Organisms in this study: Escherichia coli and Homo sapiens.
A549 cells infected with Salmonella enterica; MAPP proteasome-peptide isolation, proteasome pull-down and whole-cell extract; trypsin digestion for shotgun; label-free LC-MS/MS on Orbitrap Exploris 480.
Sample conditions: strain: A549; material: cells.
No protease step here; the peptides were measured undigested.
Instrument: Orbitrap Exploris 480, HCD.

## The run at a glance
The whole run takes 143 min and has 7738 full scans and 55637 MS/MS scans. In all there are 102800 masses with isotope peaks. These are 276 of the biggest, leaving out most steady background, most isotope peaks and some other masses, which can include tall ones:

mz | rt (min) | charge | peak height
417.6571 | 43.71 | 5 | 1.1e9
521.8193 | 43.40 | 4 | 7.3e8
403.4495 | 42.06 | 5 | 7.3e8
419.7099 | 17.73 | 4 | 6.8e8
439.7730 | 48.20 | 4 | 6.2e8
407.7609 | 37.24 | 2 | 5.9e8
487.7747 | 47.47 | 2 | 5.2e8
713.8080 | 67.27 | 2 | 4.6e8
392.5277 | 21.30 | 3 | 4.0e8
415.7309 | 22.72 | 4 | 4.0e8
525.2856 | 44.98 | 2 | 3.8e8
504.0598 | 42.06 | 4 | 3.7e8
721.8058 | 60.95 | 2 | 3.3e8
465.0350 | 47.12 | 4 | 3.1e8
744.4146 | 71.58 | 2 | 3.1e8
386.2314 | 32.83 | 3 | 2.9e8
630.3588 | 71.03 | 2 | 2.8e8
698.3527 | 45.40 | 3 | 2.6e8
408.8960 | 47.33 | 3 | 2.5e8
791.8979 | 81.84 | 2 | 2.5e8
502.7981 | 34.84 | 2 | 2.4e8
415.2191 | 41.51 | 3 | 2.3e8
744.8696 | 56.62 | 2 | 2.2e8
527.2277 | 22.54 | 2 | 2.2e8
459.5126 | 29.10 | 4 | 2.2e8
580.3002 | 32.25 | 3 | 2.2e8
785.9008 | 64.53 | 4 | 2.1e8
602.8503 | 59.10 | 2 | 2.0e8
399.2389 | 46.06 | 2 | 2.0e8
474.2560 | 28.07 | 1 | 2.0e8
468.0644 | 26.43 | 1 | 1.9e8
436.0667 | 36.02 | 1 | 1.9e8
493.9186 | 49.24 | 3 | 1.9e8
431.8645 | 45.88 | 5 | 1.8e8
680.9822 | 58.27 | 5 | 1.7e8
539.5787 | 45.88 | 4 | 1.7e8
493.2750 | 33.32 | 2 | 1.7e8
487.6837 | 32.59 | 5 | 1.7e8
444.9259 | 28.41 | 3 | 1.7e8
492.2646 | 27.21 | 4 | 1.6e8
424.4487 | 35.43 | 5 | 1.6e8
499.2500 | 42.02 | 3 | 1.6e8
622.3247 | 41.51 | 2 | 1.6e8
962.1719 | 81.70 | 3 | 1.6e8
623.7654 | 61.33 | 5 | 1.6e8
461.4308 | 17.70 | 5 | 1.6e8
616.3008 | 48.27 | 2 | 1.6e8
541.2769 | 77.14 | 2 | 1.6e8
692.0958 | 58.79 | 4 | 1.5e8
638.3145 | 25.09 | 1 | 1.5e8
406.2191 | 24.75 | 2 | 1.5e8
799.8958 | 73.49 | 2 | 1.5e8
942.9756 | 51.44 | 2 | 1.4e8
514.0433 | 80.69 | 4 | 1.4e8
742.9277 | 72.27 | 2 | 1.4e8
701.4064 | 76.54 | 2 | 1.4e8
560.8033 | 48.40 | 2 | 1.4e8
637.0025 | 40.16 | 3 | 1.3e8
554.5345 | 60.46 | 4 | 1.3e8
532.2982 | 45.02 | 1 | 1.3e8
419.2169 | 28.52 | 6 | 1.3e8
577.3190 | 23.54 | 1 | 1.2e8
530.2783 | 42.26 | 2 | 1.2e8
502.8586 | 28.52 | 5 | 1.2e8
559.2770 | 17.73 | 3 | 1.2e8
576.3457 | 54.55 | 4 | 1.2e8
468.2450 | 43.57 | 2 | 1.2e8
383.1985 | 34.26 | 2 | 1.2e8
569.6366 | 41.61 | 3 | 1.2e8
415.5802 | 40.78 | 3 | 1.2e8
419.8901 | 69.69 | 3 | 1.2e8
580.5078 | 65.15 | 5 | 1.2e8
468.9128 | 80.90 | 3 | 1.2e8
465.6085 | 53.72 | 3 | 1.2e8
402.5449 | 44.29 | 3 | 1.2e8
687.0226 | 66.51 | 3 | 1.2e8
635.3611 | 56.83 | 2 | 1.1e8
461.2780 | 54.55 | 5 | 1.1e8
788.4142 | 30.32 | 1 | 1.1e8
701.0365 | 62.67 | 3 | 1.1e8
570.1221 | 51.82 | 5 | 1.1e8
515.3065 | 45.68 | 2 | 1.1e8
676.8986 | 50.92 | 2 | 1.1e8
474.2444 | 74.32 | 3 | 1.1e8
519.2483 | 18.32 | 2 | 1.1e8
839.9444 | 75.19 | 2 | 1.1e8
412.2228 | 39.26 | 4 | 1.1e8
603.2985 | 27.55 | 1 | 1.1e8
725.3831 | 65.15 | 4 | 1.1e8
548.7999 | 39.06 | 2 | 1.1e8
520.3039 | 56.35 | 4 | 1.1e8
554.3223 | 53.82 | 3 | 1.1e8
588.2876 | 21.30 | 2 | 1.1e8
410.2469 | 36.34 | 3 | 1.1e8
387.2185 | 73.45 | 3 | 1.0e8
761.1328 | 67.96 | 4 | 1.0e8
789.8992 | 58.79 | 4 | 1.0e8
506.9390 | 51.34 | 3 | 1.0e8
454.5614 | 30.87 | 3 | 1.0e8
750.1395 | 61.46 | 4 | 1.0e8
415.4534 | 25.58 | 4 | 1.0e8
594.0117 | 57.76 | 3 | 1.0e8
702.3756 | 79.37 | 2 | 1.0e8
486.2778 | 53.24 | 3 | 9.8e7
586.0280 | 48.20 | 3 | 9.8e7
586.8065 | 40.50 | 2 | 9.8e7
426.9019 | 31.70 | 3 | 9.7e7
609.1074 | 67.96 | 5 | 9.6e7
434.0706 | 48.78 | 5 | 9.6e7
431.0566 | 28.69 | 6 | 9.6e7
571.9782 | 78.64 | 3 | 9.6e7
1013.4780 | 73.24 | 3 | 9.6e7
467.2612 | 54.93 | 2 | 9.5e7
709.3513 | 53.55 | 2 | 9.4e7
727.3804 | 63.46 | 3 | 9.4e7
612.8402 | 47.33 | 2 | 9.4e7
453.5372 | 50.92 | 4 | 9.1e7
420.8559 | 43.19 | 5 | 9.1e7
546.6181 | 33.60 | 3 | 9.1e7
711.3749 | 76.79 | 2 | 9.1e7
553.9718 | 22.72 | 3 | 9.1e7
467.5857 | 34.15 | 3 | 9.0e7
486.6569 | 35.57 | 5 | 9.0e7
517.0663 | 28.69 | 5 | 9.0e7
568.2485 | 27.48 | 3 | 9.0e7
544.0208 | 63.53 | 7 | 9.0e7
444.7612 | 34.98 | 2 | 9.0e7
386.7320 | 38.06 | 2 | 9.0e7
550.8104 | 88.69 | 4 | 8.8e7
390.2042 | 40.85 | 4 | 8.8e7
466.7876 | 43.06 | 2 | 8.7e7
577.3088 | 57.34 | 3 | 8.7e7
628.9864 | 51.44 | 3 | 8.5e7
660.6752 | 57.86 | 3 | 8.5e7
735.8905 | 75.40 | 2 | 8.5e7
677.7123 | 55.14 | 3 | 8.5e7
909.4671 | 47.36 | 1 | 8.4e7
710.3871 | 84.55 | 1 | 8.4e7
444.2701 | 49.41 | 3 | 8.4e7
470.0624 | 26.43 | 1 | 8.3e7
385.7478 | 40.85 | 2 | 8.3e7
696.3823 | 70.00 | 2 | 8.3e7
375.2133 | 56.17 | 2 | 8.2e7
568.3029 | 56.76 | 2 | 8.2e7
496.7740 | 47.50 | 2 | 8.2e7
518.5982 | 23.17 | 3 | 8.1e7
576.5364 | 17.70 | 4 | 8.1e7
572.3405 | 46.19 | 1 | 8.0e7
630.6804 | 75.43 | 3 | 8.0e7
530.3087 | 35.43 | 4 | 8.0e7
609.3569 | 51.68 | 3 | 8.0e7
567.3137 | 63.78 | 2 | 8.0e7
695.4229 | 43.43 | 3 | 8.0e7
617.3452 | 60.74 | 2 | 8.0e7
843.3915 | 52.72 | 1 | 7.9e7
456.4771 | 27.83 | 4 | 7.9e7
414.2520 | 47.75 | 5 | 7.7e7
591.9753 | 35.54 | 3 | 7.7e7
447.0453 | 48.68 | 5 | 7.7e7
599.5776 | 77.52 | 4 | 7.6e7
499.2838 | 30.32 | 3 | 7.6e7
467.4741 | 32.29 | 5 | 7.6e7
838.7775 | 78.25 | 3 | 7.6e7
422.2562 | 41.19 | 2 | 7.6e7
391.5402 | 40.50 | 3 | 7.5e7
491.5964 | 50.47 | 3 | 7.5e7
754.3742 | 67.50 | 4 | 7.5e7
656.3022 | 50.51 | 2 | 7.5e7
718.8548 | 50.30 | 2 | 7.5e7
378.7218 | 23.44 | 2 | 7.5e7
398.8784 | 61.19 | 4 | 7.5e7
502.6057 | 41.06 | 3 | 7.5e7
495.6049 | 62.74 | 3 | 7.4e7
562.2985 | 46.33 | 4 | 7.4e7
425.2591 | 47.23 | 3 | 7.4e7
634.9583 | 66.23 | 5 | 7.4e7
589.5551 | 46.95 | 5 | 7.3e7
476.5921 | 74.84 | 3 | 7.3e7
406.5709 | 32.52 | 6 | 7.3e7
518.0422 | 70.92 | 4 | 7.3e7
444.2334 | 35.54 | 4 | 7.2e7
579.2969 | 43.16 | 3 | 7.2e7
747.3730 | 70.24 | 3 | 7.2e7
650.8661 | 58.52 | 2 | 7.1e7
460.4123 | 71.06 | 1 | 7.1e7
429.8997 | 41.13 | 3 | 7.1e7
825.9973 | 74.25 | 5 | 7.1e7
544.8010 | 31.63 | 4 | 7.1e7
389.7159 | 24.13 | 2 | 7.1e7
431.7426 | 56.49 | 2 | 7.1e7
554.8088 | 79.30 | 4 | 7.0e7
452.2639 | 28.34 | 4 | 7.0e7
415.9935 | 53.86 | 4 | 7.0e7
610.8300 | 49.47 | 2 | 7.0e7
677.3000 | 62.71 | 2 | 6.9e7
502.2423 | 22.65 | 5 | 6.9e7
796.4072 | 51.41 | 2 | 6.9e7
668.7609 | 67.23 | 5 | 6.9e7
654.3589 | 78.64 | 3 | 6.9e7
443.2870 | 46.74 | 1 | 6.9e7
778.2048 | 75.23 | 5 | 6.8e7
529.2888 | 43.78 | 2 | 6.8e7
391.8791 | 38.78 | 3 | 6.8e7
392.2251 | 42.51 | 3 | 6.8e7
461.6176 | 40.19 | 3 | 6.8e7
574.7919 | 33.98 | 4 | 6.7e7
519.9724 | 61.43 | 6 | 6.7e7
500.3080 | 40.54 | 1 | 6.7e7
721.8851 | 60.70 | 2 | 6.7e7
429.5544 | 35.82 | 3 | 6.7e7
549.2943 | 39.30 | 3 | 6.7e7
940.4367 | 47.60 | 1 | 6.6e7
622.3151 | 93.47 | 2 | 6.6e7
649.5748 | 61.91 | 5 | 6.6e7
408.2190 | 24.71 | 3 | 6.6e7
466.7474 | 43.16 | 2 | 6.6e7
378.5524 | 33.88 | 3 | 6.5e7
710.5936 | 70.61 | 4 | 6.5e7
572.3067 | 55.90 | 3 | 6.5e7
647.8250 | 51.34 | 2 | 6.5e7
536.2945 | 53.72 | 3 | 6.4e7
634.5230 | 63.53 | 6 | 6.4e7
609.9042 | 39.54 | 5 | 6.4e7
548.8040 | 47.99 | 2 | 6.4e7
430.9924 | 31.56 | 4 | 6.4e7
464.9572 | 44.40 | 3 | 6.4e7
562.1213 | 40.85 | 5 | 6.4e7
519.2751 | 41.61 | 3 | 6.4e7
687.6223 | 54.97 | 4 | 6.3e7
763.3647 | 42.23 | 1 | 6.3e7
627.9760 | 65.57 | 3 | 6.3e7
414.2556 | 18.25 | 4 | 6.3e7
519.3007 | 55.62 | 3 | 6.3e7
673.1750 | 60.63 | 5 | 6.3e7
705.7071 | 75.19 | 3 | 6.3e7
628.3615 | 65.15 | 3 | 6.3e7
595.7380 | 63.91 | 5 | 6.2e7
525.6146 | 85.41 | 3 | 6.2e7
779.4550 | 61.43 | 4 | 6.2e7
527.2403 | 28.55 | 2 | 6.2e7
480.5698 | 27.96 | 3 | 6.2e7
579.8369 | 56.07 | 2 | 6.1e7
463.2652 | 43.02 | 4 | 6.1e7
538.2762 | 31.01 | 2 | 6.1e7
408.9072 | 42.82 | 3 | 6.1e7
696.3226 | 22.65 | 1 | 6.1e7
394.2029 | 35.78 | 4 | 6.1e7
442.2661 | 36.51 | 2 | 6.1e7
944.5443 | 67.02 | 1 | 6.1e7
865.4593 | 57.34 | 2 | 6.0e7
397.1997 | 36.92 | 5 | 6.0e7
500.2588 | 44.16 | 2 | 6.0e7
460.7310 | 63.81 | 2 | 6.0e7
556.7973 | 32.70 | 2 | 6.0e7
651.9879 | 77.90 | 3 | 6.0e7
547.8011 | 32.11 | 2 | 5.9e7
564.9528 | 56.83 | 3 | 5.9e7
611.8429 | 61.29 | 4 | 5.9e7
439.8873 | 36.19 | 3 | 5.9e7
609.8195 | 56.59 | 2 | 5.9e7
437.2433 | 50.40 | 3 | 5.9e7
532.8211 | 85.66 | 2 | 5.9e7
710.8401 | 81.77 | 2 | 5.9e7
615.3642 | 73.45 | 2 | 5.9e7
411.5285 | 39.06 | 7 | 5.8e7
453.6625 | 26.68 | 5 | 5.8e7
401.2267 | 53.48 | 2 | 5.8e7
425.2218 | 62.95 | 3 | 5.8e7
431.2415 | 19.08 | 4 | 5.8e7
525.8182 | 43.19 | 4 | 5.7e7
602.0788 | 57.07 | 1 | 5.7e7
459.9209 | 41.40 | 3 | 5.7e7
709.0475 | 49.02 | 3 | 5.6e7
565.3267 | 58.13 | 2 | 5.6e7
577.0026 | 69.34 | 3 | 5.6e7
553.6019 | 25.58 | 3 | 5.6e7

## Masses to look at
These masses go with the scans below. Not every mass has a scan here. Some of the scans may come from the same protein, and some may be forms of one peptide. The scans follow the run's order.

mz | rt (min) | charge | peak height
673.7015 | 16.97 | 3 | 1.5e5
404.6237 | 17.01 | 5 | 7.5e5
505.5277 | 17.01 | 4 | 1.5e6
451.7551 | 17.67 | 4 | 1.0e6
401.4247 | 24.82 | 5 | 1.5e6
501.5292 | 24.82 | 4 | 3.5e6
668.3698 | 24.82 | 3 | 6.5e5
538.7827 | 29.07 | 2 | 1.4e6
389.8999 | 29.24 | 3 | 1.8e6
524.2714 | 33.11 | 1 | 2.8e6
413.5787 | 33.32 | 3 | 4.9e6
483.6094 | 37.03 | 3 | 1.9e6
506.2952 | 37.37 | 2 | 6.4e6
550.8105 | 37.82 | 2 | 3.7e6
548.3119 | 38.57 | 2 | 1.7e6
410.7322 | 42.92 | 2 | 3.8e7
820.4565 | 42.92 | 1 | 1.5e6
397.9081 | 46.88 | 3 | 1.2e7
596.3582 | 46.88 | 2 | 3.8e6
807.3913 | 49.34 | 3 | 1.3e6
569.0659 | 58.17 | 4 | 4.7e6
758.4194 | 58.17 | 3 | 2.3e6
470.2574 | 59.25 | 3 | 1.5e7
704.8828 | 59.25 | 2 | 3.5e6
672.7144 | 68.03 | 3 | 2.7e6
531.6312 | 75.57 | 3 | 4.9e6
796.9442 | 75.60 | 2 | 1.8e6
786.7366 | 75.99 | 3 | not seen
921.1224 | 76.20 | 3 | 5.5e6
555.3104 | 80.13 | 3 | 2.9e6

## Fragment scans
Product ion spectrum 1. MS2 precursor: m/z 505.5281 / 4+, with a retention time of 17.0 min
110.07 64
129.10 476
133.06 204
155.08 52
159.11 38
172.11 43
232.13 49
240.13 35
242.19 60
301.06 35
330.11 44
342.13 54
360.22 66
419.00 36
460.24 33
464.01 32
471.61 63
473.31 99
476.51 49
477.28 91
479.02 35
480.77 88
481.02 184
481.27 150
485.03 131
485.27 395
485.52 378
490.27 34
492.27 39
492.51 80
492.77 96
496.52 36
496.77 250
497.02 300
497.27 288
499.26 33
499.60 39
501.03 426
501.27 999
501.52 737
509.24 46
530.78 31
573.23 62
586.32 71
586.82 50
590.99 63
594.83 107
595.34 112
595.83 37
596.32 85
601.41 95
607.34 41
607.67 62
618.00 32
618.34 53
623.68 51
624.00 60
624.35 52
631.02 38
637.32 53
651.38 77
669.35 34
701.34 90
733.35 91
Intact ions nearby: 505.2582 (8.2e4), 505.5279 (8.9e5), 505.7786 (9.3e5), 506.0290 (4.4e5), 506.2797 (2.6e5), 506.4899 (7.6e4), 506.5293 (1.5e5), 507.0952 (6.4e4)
First choice: QAM(+15.99)KDKIKENSEKIKVN
Match probability: 0.99
From: 26S proteasome regulatory subunit 6A (PSMC3, P17980)
Peak identities: 133.06 y1+, 232.13 y2+, 360.22 y3+, 530.78 y9++, 594.83 y10++, 651.38 y11++, 477.28 y12+++, 419.00 y14++++, 607.34 y15+++, 631.02 y16+++, 586.32 y10-NH3++, 330.11 b3-NH3+, 573.23 b5-NH3+, 172.11 a2+, 501.03 p-H2O++++, 501.27 p-NH3++++, 485.27 int(IKEN), 501.52 p-NH3++++ isotope, 595.34 y10++ isotope, 607.67 y15+++ isotope

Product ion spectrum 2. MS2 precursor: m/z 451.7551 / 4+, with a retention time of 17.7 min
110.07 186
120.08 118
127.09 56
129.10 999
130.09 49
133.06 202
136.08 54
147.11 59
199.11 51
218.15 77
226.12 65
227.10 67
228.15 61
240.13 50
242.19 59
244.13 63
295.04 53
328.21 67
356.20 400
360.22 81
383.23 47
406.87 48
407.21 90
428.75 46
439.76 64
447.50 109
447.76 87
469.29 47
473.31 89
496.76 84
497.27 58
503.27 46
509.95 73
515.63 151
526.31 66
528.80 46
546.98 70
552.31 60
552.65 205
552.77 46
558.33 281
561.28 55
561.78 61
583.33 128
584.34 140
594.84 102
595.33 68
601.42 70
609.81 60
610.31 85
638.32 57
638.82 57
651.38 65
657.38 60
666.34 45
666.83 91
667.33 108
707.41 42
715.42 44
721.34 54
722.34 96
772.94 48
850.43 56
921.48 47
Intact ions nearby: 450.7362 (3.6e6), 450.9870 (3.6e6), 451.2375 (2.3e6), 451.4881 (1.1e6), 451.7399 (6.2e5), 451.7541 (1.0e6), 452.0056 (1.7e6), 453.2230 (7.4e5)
Compared with scan 1, this peptide measures about 215.09 Da lighter. The peaks in common include scan 1's y1+, y3+, y10++ and y11++.
First choice: MKDKIKENSEKIKVN
Match probability: 0.99
From: 26S proteasome regulatory subunit 6A (PSMC3, P17980)
Peak identities: 133.06 y1+, 360.22 y3+, 473.31 y4+, 594.84 y10++, 651.38 y11++, 715.42 y12++, 772.94 y13++, 515.63 y13+++, 558.33 y14+++, 447.50 p-NH3++++, 447.76 p-NH3++++ isotope
Likely also present: RAQLGGPEAAKSDETAAK/4 at m/z 450.74, with 147.11 y1+, 218.15 y2+, 228.15 b2+, 356.20 b3+, 469.29 b4+, 526.31 b5+, 583.33 b6+, 721.34 y7+

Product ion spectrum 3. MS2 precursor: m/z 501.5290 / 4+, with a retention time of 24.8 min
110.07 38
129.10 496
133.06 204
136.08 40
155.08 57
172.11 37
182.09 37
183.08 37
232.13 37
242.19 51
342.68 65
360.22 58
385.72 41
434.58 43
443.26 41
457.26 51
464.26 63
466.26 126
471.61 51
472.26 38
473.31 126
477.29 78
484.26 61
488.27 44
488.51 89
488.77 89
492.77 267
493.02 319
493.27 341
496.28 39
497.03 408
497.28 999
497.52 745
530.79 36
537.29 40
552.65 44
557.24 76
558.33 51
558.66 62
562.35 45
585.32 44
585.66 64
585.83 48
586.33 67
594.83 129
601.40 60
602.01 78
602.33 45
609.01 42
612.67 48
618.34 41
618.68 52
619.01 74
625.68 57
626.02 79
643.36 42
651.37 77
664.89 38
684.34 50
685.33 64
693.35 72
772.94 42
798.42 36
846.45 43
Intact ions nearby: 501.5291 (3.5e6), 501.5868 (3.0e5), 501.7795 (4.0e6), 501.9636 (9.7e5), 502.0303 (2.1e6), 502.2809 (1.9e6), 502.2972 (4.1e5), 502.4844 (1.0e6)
Relative to scan 1, this peptide measures about 16.00 Da lighter. Shared peaks include scan 1's y1+, y2+, y3+, y9++, y10++, y11++ and y12+++. Moved by the same mass, divided by the ion's charge: scan 1's y15+++ to 602.01, y16+++ to 625.68.
First choice: QAMKDKIKENSEKIKVN
Match probability: 0.99
From: 26S proteasome regulatory subunit 6A (PSMC3, P17980)
Peak identities: 133.06 y1+, 232.13 y2+, 360.22 y3+, 473.31 y4+, 601.40 y5+, 466.26 y8++, 530.79 y9++, 594.83 y10++, 651.37 y11++, 434.58 y11+++, 477.29 y12+++, 772.94 y13++, 558.33 y14+++, 602.01 y15+++, 625.68 y16+++, 457.26 y8-H2O++, 585.83 y10-H2O++, 182.09 b2-H2O+, 183.08 b2-NH3+, 557.24 b5-NH3+, 684.34 b6-H2O+, 685.33 b6-NH3+, 342.68 b6-H2O++, 798.42 b7-NH3+, 693.35 b12-NH3++, 172.11 a2+, 497.03 p-H2O++++, 497.28 p-NH3++++, 242.19 int(KI), 497.52 p-NH3++++ isotope, 558.66 y14+++ isotope, 586.33 y10-H2O++ isotope, 626.02 y16+++ isotope

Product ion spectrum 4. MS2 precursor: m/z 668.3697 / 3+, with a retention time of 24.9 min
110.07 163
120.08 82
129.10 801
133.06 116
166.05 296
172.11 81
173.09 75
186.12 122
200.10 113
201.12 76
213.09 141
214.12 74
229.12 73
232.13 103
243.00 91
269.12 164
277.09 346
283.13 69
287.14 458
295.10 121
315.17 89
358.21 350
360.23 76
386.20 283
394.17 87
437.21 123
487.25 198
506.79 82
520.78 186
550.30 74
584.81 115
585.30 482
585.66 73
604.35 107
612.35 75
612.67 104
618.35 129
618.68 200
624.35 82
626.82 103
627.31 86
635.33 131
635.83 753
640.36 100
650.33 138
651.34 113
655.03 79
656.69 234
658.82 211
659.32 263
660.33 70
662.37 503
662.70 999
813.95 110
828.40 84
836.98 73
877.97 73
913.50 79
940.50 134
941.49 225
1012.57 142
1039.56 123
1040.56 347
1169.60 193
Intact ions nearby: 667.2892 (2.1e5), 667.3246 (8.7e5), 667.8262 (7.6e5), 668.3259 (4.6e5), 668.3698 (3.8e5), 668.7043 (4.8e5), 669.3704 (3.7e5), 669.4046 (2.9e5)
The same neutral mass as scan 3, in a different charge state and at about the same time. Recurring here: that scan's y1+, y2+ and y3+.
First choice: QAMKDKIKENSEKIKVN
Match probability: 0.90
From: 26S proteasome regulatory subunit 6A (PSMC3, P17980)
Peak identities: 133.06 y1+, 232.13 y2+, 360.23 y3+, 836.98 y14++, 200.10 b2+, 214.12 y2-H2O+, 1169.60 b10-NH3+, 584.81 b10-H2O++, 585.30 b10-NH3++, 877.97 b15-NH3++, 172.11 a2+, 662.37 p-H2O+++, 662.70 p-NH3+++

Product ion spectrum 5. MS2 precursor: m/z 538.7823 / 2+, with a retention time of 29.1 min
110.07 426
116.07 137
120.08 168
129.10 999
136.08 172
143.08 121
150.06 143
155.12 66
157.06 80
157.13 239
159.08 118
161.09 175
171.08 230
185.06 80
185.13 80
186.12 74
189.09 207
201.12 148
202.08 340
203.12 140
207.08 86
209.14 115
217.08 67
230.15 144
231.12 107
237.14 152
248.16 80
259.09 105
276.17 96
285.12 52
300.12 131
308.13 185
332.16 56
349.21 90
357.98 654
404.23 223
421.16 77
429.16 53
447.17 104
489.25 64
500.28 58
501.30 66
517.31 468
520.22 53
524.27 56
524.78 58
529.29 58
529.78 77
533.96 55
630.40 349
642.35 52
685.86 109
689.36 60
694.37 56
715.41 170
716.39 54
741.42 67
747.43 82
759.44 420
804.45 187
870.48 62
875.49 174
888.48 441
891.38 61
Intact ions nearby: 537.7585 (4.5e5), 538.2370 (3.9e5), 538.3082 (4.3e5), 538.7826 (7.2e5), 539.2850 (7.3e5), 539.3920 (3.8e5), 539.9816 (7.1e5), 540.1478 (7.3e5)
First choice: STEEIIQRT
Match probability: 0.99
From: 26S proteasome regulatory subunit 6A (PSMC3, P17980)
Peak identities: 276.17 y2+, 404.23 y3+, 517.31 y4+, 630.40 y5+, 759.44 y6+, 888.48 y7+, 189.09 b2+, 447.17 b4+, 500.28 y4-NH3+, 741.42 y6-H2O+, 171.08 b2-H2O+, 300.12 b3-H2O+, 429.16 b4-H2O+, 161.09 a2+, 529.78 p-H2O++

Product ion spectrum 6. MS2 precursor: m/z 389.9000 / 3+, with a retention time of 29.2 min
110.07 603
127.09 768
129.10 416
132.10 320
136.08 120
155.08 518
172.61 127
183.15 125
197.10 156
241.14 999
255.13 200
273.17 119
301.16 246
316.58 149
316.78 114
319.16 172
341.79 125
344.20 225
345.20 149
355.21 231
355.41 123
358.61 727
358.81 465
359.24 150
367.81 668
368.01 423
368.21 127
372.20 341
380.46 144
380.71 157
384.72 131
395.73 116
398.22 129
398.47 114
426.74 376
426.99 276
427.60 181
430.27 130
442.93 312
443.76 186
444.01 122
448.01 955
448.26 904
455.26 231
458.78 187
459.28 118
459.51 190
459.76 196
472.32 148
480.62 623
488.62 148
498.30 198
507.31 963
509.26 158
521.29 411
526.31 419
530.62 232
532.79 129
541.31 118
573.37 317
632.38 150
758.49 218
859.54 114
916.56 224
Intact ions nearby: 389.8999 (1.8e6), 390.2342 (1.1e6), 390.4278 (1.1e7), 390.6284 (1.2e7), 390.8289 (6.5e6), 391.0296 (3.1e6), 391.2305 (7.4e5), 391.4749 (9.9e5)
First choice: GPPGTGKTLLAR
Match probability: 0.50
Not ruled out: GPPGTGKTLIAR (prob. 0.50)
From: 26S proteasome regulatory subunit 6A (PSMC3, P17980) (or a close relative)
Peak identities, taking the likeliest candidate: 359.24 y3+, 472.32 y4+, 573.37 y5+, 758.49 y7+, 859.54 y8+, 430.27 y8++, 916.56 y9+, 458.78 y9++, 507.31 y10++, 155.08 b2+, 498.30 y10-H2O++, 127.09 a2+

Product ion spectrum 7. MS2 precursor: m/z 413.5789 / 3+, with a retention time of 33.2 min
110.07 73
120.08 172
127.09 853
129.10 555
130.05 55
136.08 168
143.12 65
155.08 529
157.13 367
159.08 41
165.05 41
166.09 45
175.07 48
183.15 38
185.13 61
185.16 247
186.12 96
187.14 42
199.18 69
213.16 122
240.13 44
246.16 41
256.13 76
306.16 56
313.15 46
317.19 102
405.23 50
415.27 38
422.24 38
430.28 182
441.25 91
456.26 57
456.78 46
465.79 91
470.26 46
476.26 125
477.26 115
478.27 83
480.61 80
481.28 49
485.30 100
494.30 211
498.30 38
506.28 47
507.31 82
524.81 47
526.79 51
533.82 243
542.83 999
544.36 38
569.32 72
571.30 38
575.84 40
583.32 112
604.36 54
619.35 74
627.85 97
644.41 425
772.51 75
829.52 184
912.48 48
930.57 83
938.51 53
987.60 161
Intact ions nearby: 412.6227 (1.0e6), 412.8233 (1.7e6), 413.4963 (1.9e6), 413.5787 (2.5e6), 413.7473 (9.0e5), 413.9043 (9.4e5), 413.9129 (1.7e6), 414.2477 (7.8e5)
First choice: GPPGTGKTLLARA
Match probability: 0.50
Not ruled out: GPPGTGKTLIARA (prob. 0.50)
From: 26S proteasome regulatory subunit 6A (PSMC3, P17980) (or a close relative)
Peak identities, taking the likeliest candidate: 246.16 y2+, 317.19 y3+, 430.28 y4+, 644.41 y6+, 772.51 y7+, 829.52 y8+, 415.27 y8++, 930.57 y9+, 465.79 y9++, 987.60 y10+, 494.30 y10++, 542.83 y11++, 155.08 b2+, 405.23 b9++, 456.78 y9-H2O++, 485.30 y10-H2O++, 533.82 y11-H2O++, 127.09 a2+, 157.13 int(LA-CO), 159.08 int(GT), 185.13 int(LA), 186.12 int(GK), 256.13 int(PGT), 313.15 int(PGTG), 441.25 int(PGTGK)

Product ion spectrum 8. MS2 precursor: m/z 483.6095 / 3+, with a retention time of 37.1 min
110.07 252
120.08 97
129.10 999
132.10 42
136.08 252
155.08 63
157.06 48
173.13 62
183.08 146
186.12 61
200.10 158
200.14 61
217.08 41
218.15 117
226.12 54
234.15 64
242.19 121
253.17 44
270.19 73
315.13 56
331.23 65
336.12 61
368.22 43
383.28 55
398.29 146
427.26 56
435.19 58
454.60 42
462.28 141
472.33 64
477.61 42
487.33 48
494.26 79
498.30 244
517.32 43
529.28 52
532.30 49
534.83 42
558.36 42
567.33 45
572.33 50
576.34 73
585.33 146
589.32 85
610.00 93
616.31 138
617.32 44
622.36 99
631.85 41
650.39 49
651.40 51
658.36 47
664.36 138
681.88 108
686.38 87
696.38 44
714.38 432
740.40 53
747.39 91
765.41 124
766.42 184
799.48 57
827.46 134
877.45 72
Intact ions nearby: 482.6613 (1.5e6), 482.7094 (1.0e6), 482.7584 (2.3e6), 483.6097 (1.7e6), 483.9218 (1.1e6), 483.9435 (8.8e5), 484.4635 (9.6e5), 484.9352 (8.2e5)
First choice: RLLDSEIKIM(+15.99)KS
Match probability: 0.99
From: 26S proteasome regulatory subunit 6A (PSMC3, P17980)
Peak identities: 234.15 y2+, 494.26 y4+, 622.36 y5+, 368.22 y6++, 270.19 b2+, 383.28 b3+, 498.30 b4+, 585.33 b5+, 714.38 b6+, 827.46 b7+, 534.83 b9++, 558.36 y5-CH4SO+, 253.17 b2-NH3+, 567.33 b5-H2O+, 462.28 p-CH4SO+++, 477.61 p-H2O+++, 517.32 int(KIM(+15.99)K)

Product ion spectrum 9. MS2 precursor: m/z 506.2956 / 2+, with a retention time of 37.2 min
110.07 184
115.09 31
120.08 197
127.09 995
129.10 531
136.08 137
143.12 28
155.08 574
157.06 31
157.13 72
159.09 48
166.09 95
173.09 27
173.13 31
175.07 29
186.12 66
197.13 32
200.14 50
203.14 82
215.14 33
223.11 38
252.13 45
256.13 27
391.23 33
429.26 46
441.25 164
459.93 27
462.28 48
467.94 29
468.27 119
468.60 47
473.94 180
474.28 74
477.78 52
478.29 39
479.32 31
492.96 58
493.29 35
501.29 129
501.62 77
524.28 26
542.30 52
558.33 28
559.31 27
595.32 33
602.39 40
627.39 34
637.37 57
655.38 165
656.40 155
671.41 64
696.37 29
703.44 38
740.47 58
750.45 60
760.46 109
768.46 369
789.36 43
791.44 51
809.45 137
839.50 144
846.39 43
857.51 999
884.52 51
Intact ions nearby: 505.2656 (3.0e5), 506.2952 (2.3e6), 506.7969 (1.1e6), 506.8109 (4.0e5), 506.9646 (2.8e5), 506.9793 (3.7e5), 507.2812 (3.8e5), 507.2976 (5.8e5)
First choice: GPPGTGKTLLA
Match probability: 0.50
Not ruled out: GPPGTGKTLIA (prob. 0.50)
From: 26S proteasome regulatory subunit 6A (PSMC3, P17980) (or a close relative)
Peak identities, taking the likeliest candidate: 203.14 y2+, 602.39 y6+, 703.44 y7+, 760.46 y8+, 857.51 y9+, 429.26 y9++, 477.78 y10++, 155.08 b2+, 252.13 b3+, 595.32 b7+, 696.37 b8+, 809.45 b9+, 839.50 y9-H2O+, 791.44 b9-H2O+, 127.09 a2+, 186.12 int(GK), 197.13 int(TL-H2O), 215.14 int(TL), 256.13 int(PGT), 441.25 int(PGTGK), 542.30 int(PGTGKT)

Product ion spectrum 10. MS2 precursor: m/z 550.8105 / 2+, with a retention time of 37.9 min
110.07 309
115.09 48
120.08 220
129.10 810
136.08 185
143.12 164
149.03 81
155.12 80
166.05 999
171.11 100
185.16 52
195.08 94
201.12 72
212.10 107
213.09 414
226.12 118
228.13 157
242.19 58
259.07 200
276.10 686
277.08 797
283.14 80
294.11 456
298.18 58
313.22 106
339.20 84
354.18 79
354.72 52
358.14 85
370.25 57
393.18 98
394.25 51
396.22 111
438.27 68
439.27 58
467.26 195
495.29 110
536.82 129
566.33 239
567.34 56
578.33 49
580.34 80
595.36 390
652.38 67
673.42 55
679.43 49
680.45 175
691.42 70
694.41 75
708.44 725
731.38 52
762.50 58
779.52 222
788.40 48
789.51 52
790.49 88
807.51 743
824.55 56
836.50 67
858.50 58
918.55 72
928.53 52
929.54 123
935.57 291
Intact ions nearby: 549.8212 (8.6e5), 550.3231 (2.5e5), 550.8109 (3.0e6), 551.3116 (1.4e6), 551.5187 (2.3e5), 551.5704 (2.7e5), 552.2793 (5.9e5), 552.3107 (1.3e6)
First choice: KLAGPQLVQM(+15.99)
Match probability: 0.99
From: 26S proteasome regulatory subunit 6A (PSMC3, P17980)
Peak identities: 166.05 y1+, 294.11 y2+, 393.18 y3+, 731.38 y6+, 788.40 y7+, 242.19 b2+, 313.22 b3+, 370.25 b4+, 595.36 b6+, 298.18 b6++, 708.44 b7+, 354.72 b7++, 807.51 b8+, 935.57 b9+, 276.10 y2-H2O+, 277.08 y2-NH3+, 578.33 b6-NH3+, 691.42 b7-NH3+, 790.49 b8-NH3+, 918.55 b9-NH3+, 680.45 a7+, 779.52 a8+, 226.12 int(PQ), 228.13 int(VQ), 283.14 int(GPQ), 339.20 int(PQL), 354.18 int(AGPQ), 396.22 int(GPQL), 438.27 int(PQLV), 566.33 int(PQLVQ)

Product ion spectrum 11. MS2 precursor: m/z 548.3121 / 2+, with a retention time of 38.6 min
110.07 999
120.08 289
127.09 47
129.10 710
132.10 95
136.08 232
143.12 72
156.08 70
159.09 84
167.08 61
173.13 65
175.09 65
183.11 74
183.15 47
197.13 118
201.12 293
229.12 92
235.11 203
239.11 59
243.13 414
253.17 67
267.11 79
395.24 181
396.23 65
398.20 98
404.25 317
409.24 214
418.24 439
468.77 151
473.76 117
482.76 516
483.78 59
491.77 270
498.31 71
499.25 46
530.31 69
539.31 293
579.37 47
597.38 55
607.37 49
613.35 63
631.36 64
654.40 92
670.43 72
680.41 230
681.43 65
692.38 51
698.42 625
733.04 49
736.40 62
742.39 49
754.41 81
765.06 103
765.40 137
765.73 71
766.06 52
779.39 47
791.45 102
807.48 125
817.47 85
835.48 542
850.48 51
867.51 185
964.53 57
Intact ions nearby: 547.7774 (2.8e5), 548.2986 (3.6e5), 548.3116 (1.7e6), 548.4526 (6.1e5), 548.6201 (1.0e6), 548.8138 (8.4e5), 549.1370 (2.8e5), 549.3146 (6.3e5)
First choice: EVLRVTHEL
Match probability: 0.99
From: 26S proteasome regulatory subunit 6A (PSMC3, P17980)
Peak identities: 132.10 y1+, 398.20 y3+, 499.25 y4+, 754.41 y6+, 867.51 y7+, 229.12 b2+, 498.31 b4+, 698.42 b6+, 835.48 b7+, 418.24 b7++, 482.76 b8++, 243.13 y2-H2O+, 850.48 y7-NH3+, 680.41 b6-H2O+, 817.47 b7-H2O+, 409.24 b7-H2O++, 473.76 b8-H2O++, 201.12 a2+, 807.48 a7+, 539.31 p-H2O++, 239.11 int(TH), 267.11 int(HE), 110.07 immonium H

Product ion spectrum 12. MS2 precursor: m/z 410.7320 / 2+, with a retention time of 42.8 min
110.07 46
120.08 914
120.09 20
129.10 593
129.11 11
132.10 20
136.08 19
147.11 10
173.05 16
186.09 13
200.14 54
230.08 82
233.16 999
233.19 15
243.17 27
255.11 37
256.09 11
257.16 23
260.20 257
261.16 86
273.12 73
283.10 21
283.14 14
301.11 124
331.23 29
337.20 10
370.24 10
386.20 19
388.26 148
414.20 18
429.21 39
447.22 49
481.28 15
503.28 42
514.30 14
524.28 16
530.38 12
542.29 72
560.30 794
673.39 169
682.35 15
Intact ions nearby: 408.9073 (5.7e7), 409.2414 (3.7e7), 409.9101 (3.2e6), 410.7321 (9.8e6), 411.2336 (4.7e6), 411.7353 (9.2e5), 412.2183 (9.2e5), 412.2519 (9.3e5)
First choice: FIGDGAKL
Match probability: 0.99
From: 26S proteasome regulatory subunit 6A (PSMC3, P17980)
Peak identities: 132.10 y1+, 260.20 y2+, 331.23 y3+, 388.26 y4+, 503.28 y5+, 560.30 y6+, 673.39 y7+, 337.20 y7++, 261.16 b2+, 243.17 y2-NH3+, 370.24 y4-H2O+, 542.29 y6-H2O+, 233.16 a2+, 173.05 int(GD), 200.14 int(AK), 230.08 int(GDG), 257.16 int(GAK), 301.11 int(GDGA), 120.08 immonium F

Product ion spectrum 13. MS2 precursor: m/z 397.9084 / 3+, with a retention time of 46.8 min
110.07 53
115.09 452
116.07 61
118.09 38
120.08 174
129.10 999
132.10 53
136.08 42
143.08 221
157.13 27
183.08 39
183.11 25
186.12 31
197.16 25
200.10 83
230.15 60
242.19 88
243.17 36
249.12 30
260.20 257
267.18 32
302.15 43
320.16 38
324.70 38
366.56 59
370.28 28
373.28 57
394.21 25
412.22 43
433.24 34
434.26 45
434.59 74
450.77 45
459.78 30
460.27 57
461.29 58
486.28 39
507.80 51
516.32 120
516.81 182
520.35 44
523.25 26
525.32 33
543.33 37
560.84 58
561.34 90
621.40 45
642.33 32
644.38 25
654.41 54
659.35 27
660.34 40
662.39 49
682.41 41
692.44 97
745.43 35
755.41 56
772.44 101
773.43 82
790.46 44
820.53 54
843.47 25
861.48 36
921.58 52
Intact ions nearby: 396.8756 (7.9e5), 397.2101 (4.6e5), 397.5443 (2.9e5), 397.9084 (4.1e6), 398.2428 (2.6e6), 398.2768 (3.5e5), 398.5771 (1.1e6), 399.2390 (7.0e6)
First choice: AAQTKATFLKL
Match probability: 0.99
From: 26S proteasome regulatory subunit 6A (PSMC3, P17980)
Peak identities: 132.10 y1+, 260.20 y2+, 373.28 y3+, 520.35 y4+, 621.40 y5+, 692.44 y6+, 820.53 y7+, 921.58 y8+, 461.29 y8++, 525.32 y9++, 560.84 y10++, 143.08 b2+, 242.19 y2-H2O+, 243.17 y2-NH3+, 516.32 y9-H2O++, 516.81 y9-NH3++, 115.09 a2+, 302.15 int(ATF-H2O), 320.16 int(ATF), 433.24 int(ATFL), 120.08 immonium F

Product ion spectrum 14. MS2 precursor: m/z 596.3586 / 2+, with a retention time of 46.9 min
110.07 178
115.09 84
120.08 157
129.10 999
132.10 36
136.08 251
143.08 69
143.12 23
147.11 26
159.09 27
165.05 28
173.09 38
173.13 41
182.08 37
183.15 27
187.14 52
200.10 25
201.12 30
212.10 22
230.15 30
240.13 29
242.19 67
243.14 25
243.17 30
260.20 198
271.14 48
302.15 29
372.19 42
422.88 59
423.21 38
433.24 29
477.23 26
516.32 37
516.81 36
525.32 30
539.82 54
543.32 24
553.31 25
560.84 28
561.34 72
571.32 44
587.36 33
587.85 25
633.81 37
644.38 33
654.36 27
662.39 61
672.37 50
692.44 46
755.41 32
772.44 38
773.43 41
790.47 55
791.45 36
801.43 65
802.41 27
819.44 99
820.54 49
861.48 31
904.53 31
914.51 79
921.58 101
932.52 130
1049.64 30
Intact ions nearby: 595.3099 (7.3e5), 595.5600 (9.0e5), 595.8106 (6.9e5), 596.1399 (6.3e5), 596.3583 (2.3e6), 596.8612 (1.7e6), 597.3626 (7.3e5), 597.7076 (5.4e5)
The same neutral mass as scan 13, in a different charge state and at about the same time. Shared peaks include scan 13's b2+, y1+, y2+, y6+, y7+, y8+, y9++ and y10++.
First choice: AAQTKATFLKL
Match probability: 0.99
From: 26S proteasome regulatory subunit 6A (PSMC3, P17980)
Peak identities: 132.10 y1+, 260.20 y2+, 692.44 y6+, 820.54 y7+, 921.58 y8+, 1049.64 y9+, 525.32 y9++, 560.84 y10++, 143.08 b2+, 271.14 b3+, 372.19 b4+, 571.32 b6+, 672.37 b7+, 819.44 b8+, 932.52 b9+, 242.19 y2-H2O+, 243.17 y2-NH3+, 516.32 y9-H2O++, 516.81 y9-NH3++, 553.31 b6-H2O+, 654.36 b7-H2O+, 801.43 b8-H2O+, 802.41 b8-NH3+, 914.51 b9-H2O+, 115.09 a2+, 644.38 a7+, 904.53 a9+, 587.36 p-H2O++, 587.85 p-NH3++, 433.24 int(ATFL), 120.08 immonium F

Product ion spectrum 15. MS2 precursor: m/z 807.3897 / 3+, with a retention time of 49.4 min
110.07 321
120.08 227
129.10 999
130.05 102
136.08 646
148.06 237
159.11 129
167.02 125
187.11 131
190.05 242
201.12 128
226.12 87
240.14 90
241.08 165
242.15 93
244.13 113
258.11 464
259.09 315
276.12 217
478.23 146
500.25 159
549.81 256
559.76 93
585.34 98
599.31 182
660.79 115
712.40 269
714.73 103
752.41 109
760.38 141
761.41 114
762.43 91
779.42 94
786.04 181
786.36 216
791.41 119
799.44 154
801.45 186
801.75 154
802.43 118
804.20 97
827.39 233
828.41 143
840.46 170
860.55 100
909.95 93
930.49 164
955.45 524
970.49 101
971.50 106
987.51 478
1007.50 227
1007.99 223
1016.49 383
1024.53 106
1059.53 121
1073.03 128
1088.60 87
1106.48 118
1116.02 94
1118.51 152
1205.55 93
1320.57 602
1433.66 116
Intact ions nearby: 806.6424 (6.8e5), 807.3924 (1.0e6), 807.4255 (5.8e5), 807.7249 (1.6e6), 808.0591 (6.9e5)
First choice: VDERPTEQYSDIGGLDKQIQE
Match probability: 0.99
From: 26S proteasome regulatory subunit 6A (PSMC3, P17980)
Peak identities: 148.06 y1+, 276.12 y2+, 760.38 y6+, 930.49 y8+, 987.51 y9+, 500.25 b4+, 827.39 b7+, 955.45 b8+, 478.23 b8++, 1118.51 b9+, 559.76 b9++, 1205.55 b10+, 1320.57 b11+, 660.79 b11++, 1433.66 b12+, 1016.49 b18++, 1073.03 b19++, 130.05 y1-H2O+, 258.11 y2-H2O+, 259.09 y2-NH3+, 970.49 y9-NH3+, 599.31 y11-H2O++, 187.11 a2+, 242.15 int(QI), 244.13 int(DK), 136.08 immonium Y, 971.50 y9-NH3+ isotope

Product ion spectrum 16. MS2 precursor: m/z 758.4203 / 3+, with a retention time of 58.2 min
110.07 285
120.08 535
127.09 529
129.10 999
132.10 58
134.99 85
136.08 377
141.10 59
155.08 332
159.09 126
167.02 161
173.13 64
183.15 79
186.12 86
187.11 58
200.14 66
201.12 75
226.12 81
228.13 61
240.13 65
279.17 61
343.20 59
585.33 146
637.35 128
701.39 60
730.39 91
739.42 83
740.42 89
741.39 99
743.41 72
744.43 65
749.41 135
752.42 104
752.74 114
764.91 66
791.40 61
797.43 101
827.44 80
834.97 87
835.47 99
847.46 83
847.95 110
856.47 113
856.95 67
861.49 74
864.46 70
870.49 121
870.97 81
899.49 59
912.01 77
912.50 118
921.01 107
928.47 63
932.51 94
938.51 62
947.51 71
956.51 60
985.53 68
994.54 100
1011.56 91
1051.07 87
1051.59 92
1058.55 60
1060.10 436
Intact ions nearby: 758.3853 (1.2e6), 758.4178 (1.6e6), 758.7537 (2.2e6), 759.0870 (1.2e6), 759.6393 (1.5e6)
First choice: GPPGTGKTLLARACAAQTKATFL
Match probability: 0.90
From: 26S proteasome regulatory subunit 6A (PSMC3, P17980)
Peak identities: 132.10 y1+, 279.17 y2+, 932.51 y18++, 1011.56 y20++, 1060.10 y21++, 739.42 y22+++, 155.08 b2+, 797.43 b17++, 847.95 b18++, 912.01 b19++, 947.51 b20++, 861.49 y8-H2O+, 1051.07 y21-H2O++, 1051.59 y21-NH3++, 938.51 b20-H2O++, 127.09 a2+, 752.42 p-H2O+++, 752.74 p-NH3+++, 120.08 immonium F, 912.50 b19++ isotope

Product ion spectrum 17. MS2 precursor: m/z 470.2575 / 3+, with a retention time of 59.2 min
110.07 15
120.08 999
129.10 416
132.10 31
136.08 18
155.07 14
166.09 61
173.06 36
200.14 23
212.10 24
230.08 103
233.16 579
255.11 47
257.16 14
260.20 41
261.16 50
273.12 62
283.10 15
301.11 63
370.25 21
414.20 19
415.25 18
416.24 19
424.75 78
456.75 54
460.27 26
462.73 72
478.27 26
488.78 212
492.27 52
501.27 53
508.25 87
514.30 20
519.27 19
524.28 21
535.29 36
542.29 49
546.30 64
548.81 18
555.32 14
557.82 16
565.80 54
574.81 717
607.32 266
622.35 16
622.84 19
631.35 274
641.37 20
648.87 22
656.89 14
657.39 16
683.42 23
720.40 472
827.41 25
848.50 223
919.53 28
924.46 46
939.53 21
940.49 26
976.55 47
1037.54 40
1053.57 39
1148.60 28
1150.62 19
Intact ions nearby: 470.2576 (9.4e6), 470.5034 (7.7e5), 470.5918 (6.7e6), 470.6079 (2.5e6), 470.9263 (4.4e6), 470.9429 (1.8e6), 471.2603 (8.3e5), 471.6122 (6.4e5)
Relative to scan 12, this peptide measures about 588.30 Da heavier. Recurring here: that scan's b2+. Shifted by that mass: that scan's y1+ to 720.40 (y6+ here), y2+ to 848.50 (y7+ here), y3+ to 919.53 (y8+ here), y4+ to 976.55 (y9+ here), y6+ to 1148.60 (y11+ here).
First choice: FIGDGAKLVRDAF
Match probability: 0.99
From: 26S proteasome regulatory subunit 6A (PSMC3, P17980)
Peak identities: 166.09 y1+, 508.25 y4+, 607.32 y5+, 720.40 y6+, 848.50 y7+, 424.75 y7++, 919.53 y8+, 460.27 y8++, 976.55 y9+, 488.78 y9++, 546.30 y10++, 1148.60 y11+, 574.81 y11++, 631.35 y12++, 261.16 b2+, 622.35 b12++, 416.24 y7-NH3++, 565.80 y11-H2O++, 622.84 y12-NH3++, 233.16 a2+, 173.06 int(GD), 200.14 int(AK), 230.08 int(GDG), 257.16 int(GAK), 301.11 int(GDGA), 370.25 int(GAKL), 120.08 immonium F

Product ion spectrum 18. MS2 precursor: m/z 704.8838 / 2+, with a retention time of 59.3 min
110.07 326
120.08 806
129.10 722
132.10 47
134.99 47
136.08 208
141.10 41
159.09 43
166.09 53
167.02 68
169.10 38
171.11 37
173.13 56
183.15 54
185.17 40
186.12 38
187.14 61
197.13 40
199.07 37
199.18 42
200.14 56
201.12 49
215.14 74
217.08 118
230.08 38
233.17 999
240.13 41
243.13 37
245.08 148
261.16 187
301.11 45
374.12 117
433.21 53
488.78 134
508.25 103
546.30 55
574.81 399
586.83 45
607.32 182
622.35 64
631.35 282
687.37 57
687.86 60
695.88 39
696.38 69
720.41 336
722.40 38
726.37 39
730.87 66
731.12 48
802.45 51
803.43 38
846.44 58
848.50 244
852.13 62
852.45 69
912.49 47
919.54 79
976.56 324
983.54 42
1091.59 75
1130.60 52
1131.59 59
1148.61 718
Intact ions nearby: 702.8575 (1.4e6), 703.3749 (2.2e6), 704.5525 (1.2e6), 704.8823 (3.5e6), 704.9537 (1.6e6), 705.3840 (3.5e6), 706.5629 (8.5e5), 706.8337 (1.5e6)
The same neutral mass as scan 17, at another charge and at about the same time. Recurring here: that scan's y7+, y8+, y9+, y9++, y10++, y11+, y11++ and y12++.
First choice: FIGDGAKLVRDAF
Match probability: 0.99
From: 26S proteasome regulatory subunit 6A (PSMC3, P17980)
Peak identities: 166.09 y1+, 508.25 y4+, 607.32 y5+, 720.41 y6+, 848.50 y7+, 919.54 y8+, 976.56 y9+, 488.78 y9++, 1091.59 y10+, 546.30 y10++, 1148.61 y11+, 574.81 y11++, 631.35 y12++, 261.16 b2+, 433.21 b4+, 802.45 b8+, 586.83 b11++, 622.35 b12++, 1130.60 y11-H2O+, 1131.59 y11-NH3+, 233.17 a2+, 695.88 p-H2O++, 171.11 int(IG), 200.14 int(AK), 230.08 int(GDG), 301.11 int(GDGA), 120.08 immonium F

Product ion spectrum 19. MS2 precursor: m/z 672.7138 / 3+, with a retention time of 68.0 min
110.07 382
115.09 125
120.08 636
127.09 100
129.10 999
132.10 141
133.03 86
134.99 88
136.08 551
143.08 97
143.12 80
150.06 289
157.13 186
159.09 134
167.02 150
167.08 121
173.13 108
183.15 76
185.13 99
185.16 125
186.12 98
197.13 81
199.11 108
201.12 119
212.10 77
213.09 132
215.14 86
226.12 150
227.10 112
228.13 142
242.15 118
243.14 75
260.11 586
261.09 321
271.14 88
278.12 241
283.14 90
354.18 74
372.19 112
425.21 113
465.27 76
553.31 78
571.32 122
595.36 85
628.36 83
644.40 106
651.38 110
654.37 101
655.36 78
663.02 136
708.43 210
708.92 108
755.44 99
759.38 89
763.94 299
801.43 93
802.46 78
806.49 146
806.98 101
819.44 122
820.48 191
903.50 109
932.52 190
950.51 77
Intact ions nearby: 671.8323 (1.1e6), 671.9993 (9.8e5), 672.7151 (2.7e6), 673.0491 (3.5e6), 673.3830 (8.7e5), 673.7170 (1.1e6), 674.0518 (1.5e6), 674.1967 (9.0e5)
Against scan 14, this peptide measures about 824.42 Da heavier. Shared peaks include that scan's b2+, b3+, b4+, b6+, b8+ and b9+.
First choice: AAQTKATFLKLAGPQLVQM
Match probability: 0.99
From: 26S proteasome regulatory subunit 6A (PSMC3, P17980)
Peak identities: 150.06 y1+, 278.12 y2+, 143.08 b2+, 271.14 b3+, 372.19 b4+, 571.32 b6+, 819.44 b8+, 932.52 b9+, 651.38 b13++, 763.94 b15++, 820.48 b16++, 260.11 y2-H2O+, 261.09 y2-NH3+, 354.18 b4-H2O+, 553.31 b6-H2O+, 801.43 b8-H2O+, 115.09 a2+, 226.12 int(AGP), 242.15 int(LAG), 283.14 int(GPQ), 120.08 immonium F

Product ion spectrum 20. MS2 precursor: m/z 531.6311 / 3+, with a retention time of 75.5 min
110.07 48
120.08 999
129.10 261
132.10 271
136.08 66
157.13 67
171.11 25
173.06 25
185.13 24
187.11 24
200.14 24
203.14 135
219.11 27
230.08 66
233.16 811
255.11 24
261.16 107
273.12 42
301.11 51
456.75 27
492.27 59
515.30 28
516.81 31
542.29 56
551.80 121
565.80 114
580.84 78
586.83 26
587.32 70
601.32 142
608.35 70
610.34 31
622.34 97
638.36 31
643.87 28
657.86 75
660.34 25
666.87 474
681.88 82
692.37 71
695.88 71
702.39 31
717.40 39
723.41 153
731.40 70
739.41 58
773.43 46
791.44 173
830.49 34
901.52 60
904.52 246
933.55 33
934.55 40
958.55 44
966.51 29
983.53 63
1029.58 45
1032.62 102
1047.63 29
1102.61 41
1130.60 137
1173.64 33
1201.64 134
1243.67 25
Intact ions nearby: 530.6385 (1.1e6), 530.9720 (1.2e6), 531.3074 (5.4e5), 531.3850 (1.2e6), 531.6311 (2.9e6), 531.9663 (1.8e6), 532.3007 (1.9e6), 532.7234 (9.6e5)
Against scan 18, this peptide measures about 184.12 Da heavier. The peaks in common include that scan's b2+, b11++ and b12++. Shifted by that mass, divided by the ion's charge: scan 18's y4+ to 692.37 (y6+ here), y5+ to 791.44 (y7+ here), y6+ to 904.52 (y8+ here), y7+ to 1032.62 (y9+ here), y9++ to 580.84 (y11++ here).
First choice: FIGDGAKLVRDAFAL
Match probability: 0.99
From: 26S proteasome regulatory subunit 6A (PSMC3, P17980)
Peak identities: 132.10 y1+, 203.14 y2+, 692.37 y6+, 791.44 y7+, 904.52 y8+, 1032.62 y9+, 516.81 y9++, 580.84 y11++, 638.36 y12++, 666.87 y13++, 723.41 y14++, 261.16 b2+, 586.83 b11++, 1243.67 b12+, 622.34 b12++, 695.88 b13++, 731.40 b14++, 185.13 y2-H2O+, 773.43 y7-H2O+, 657.86 y13-H2O++, 233.16 a2+, 171.11 int(IG), 173.06 int(GD), 200.14 int(AK), 219.11 int(AF), 230.08 int(GDG), 301.11 int(GDGA), 120.08 immonium F

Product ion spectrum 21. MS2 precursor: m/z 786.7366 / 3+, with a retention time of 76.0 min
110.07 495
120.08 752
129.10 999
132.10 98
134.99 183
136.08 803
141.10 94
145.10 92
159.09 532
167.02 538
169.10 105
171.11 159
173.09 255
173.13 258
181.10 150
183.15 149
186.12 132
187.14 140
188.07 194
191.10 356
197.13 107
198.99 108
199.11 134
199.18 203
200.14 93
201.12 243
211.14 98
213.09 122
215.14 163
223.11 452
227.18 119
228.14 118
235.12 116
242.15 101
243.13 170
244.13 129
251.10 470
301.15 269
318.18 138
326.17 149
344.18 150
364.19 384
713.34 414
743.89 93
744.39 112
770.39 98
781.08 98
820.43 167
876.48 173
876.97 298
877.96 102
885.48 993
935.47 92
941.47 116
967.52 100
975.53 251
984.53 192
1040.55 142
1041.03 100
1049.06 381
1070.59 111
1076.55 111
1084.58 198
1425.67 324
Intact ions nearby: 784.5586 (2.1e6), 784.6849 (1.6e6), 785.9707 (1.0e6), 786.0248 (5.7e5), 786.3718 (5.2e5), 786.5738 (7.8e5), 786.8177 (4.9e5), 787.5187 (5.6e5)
First choice: SYLILETLPTEYDSRVKAME
Match probability: 0.90
From: 26S proteasome regulatory subunit 6A (PSMC3, P17980)
Peak identities: 935.47 y8+, 1425.67 y12+, 713.34 y12++, 941.47 y16++, 251.10 b2+, 364.19 b3+, 820.43 b7+, 1040.55 b18++, 223.11 a2+, 326.17 int(LET-H2O), 344.18 int(LET), 136.08 immonium Y

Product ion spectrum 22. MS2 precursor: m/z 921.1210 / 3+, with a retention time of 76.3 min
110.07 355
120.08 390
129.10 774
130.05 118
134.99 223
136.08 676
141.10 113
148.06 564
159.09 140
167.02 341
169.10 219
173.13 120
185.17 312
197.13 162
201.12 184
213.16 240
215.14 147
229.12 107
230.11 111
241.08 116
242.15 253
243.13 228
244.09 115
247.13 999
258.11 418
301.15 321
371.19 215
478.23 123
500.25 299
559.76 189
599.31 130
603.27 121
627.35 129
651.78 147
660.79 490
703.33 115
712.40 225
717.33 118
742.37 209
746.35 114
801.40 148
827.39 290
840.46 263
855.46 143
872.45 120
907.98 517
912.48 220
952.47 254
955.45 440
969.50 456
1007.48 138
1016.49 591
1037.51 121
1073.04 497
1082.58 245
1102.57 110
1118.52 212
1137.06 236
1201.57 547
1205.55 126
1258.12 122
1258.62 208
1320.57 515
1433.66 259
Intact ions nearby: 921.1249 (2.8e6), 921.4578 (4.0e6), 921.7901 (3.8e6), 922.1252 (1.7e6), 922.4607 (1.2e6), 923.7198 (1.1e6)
Compared with scan 15, the neutral mass is about 341.19 Da heavier. The peaks in common include that scan's b9++, b10+, b11+, b11++, b12+, b18++, b19++ and y1+.
First choice: VDERPTEQYSDIGGLDKQIQELVE
Match probability: 0.99
From: 26S proteasome regulatory subunit 6A (PSMC3, P17980)
Peak identities: 148.06 y1+, 247.13 y2+, 500.25 b4+, 827.39 b7+, 955.45 b8+, 478.23 b8++, 1118.52 b9+, 559.76 b9++, 1205.55 b10+, 603.27 b10++, 1320.57 b11+, 660.79 b11++, 1433.66 b12+, 717.33 b12++, 1016.49 b18++, 1073.04 b19++, 1137.06 b20++, 1201.57 b21++, 1258.12 b22++, 130.05 y1-H2O+, 229.12 y2-H2O+, 599.31 y5-H2O+, 840.46 y7-H2O+, 627.35 y11-H2O++, 651.78 b11-H2O++, 1007.48 b18-H2O++, 185.17 int(LV-CO), 213.16 int(LV), 215.14 int(EL-CO), 230.11 int(EQ-CO), 242.15 int(QI), 243.13 int(EL), 258.11 int(EQ), 371.19 int(IQE), 136.08 immonium Y, 1258.62 b22++ isotope

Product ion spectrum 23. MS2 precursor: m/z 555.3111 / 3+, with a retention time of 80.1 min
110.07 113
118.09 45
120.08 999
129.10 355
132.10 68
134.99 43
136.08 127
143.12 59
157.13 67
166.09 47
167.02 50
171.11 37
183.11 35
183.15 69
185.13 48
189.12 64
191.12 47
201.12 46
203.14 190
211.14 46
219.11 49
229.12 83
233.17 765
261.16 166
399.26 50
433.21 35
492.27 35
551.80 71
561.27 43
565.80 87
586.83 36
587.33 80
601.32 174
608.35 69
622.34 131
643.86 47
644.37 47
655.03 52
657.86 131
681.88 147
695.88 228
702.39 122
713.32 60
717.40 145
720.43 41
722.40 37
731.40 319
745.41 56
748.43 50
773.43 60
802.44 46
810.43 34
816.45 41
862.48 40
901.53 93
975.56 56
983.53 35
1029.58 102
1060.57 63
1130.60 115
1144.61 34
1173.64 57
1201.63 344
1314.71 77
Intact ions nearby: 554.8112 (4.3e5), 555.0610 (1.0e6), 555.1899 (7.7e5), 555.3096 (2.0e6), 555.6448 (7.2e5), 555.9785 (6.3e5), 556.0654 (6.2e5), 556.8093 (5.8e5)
Compared with scan 20, the neutral mass is about 71.04 Da heavier. Shared peaks include scan 20's b2+, b11++, b12++, b13++ and b14++. Moved by the same mass, divided by the ion's charge: that scan's y1+ to 203.14 (y2+ here), y7+ to 862.48 (y8+ here), y8+ to 975.56 (y9+ here), y13++ to 702.39 (y14++ here).
First choice: FIGDGAKLVRDAFALA
Match probability: 0.99
From: 26S proteasome regulatory subunit 6A (PSMC3, P17980)
Peak identities: 203.14 y2+, 862.48 y8+, 975.56 y9+, 702.39 y14++, 261.16 b2+, 433.21 b4+, 561.27 b6+, 802.44 b8+, 901.53 b9+, 586.83 b11++, 622.34 b12++, 695.88 b13++, 731.40 b14++, 185.13 y2-H2O+, 233.17 a2+, 143.12 int(IG-CO), 171.11 int(IG), 191.12 int(AF-CO), 219.11 int(AF), 120.08 immonium F

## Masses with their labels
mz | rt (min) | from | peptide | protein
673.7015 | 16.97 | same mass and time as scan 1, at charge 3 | QAM(+15.99)KDKIKENSEKIKVN | PSMC3
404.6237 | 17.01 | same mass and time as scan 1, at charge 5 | QAM(+15.99)KDKIKENSEKIKVN | PSMC3
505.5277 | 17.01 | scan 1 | QAM(+15.99)KDKIKENSEKIKVN | PSMC3
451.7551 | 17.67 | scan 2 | MKDKIKENSEKIKVN | PSMC3
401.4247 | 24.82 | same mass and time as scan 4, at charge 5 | QAMKDKIKENSEKIKVN | PSMC3
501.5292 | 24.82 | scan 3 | QAMKDKIKENSEKIKVN | PSMC3
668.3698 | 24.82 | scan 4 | QAMKDKIKENSEKIKVN | PSMC3
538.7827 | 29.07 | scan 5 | STEEIIQRT | PSMC3
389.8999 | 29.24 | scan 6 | GPPGTGKTLLAR (I or L uncertain) | PSMC3 (or a close relative)
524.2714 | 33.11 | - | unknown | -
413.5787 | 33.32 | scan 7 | GPPGTGKTLLARA (I or L uncertain) | PSMC3 (or a close relative)
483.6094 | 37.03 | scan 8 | RLLDSEIKIM(+15.99)KS | PSMC3
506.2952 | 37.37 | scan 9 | GPPGTGKTLLA (I or L uncertain) | PSMC3 (or a close relative)
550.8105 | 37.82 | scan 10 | KLAGPQLVQM(+15.99) | PSMC3
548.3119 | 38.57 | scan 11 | EVLRVTHEL | PSMC3
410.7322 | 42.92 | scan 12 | FIGDGAKL | PSMC3
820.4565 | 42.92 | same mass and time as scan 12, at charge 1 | FIGDGAKL | PSMC3
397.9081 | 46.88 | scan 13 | AAQTKATFLKL | PSMC3
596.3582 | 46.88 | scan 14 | AAQTKATFLKL | PSMC3
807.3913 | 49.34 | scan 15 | VDERPTEQYSDIGGLDKQIQE | PSMC3
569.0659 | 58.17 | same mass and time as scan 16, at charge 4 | GPPGTGKTLLARACAAQTKATFL | PSMC3
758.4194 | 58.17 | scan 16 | GPPGTGKTLLARACAAQTKATFL | PSMC3
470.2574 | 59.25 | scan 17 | FIGDGAKLVRDAF | PSMC3
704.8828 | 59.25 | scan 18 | FIGDGAKLVRDAF | PSMC3
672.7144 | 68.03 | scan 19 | AAQTKATFLKLAGPQLVQM | PSMC3
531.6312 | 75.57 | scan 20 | FIGDGAKLVRDAFAL | PSMC3
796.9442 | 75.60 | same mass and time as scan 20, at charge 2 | FIGDGAKLVRDAFAL | PSMC3
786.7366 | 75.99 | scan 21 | SYLILETLPTEYDSRVKAME | PSMC3
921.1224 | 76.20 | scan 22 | VDERPTEQYSDIGGLDKQIQELVE | PSMC3
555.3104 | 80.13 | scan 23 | FIGDGAKLVRDAFALA | PSMC3

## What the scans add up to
- Scans 1, 2, 3, 4, 5, 6, 7, 8, 9, 10, 11, 12, 13, 14, 15, 16, 17, 18, 19, 20, 21, 22 and 23: 19 peptides of 26S proteasome regulatory subunit 6A (PSMC3, P17980). These scans cover residues 37-83, 157-200 and 227-275 of its 439 residues. 3 of the peptides could also come from a close relative.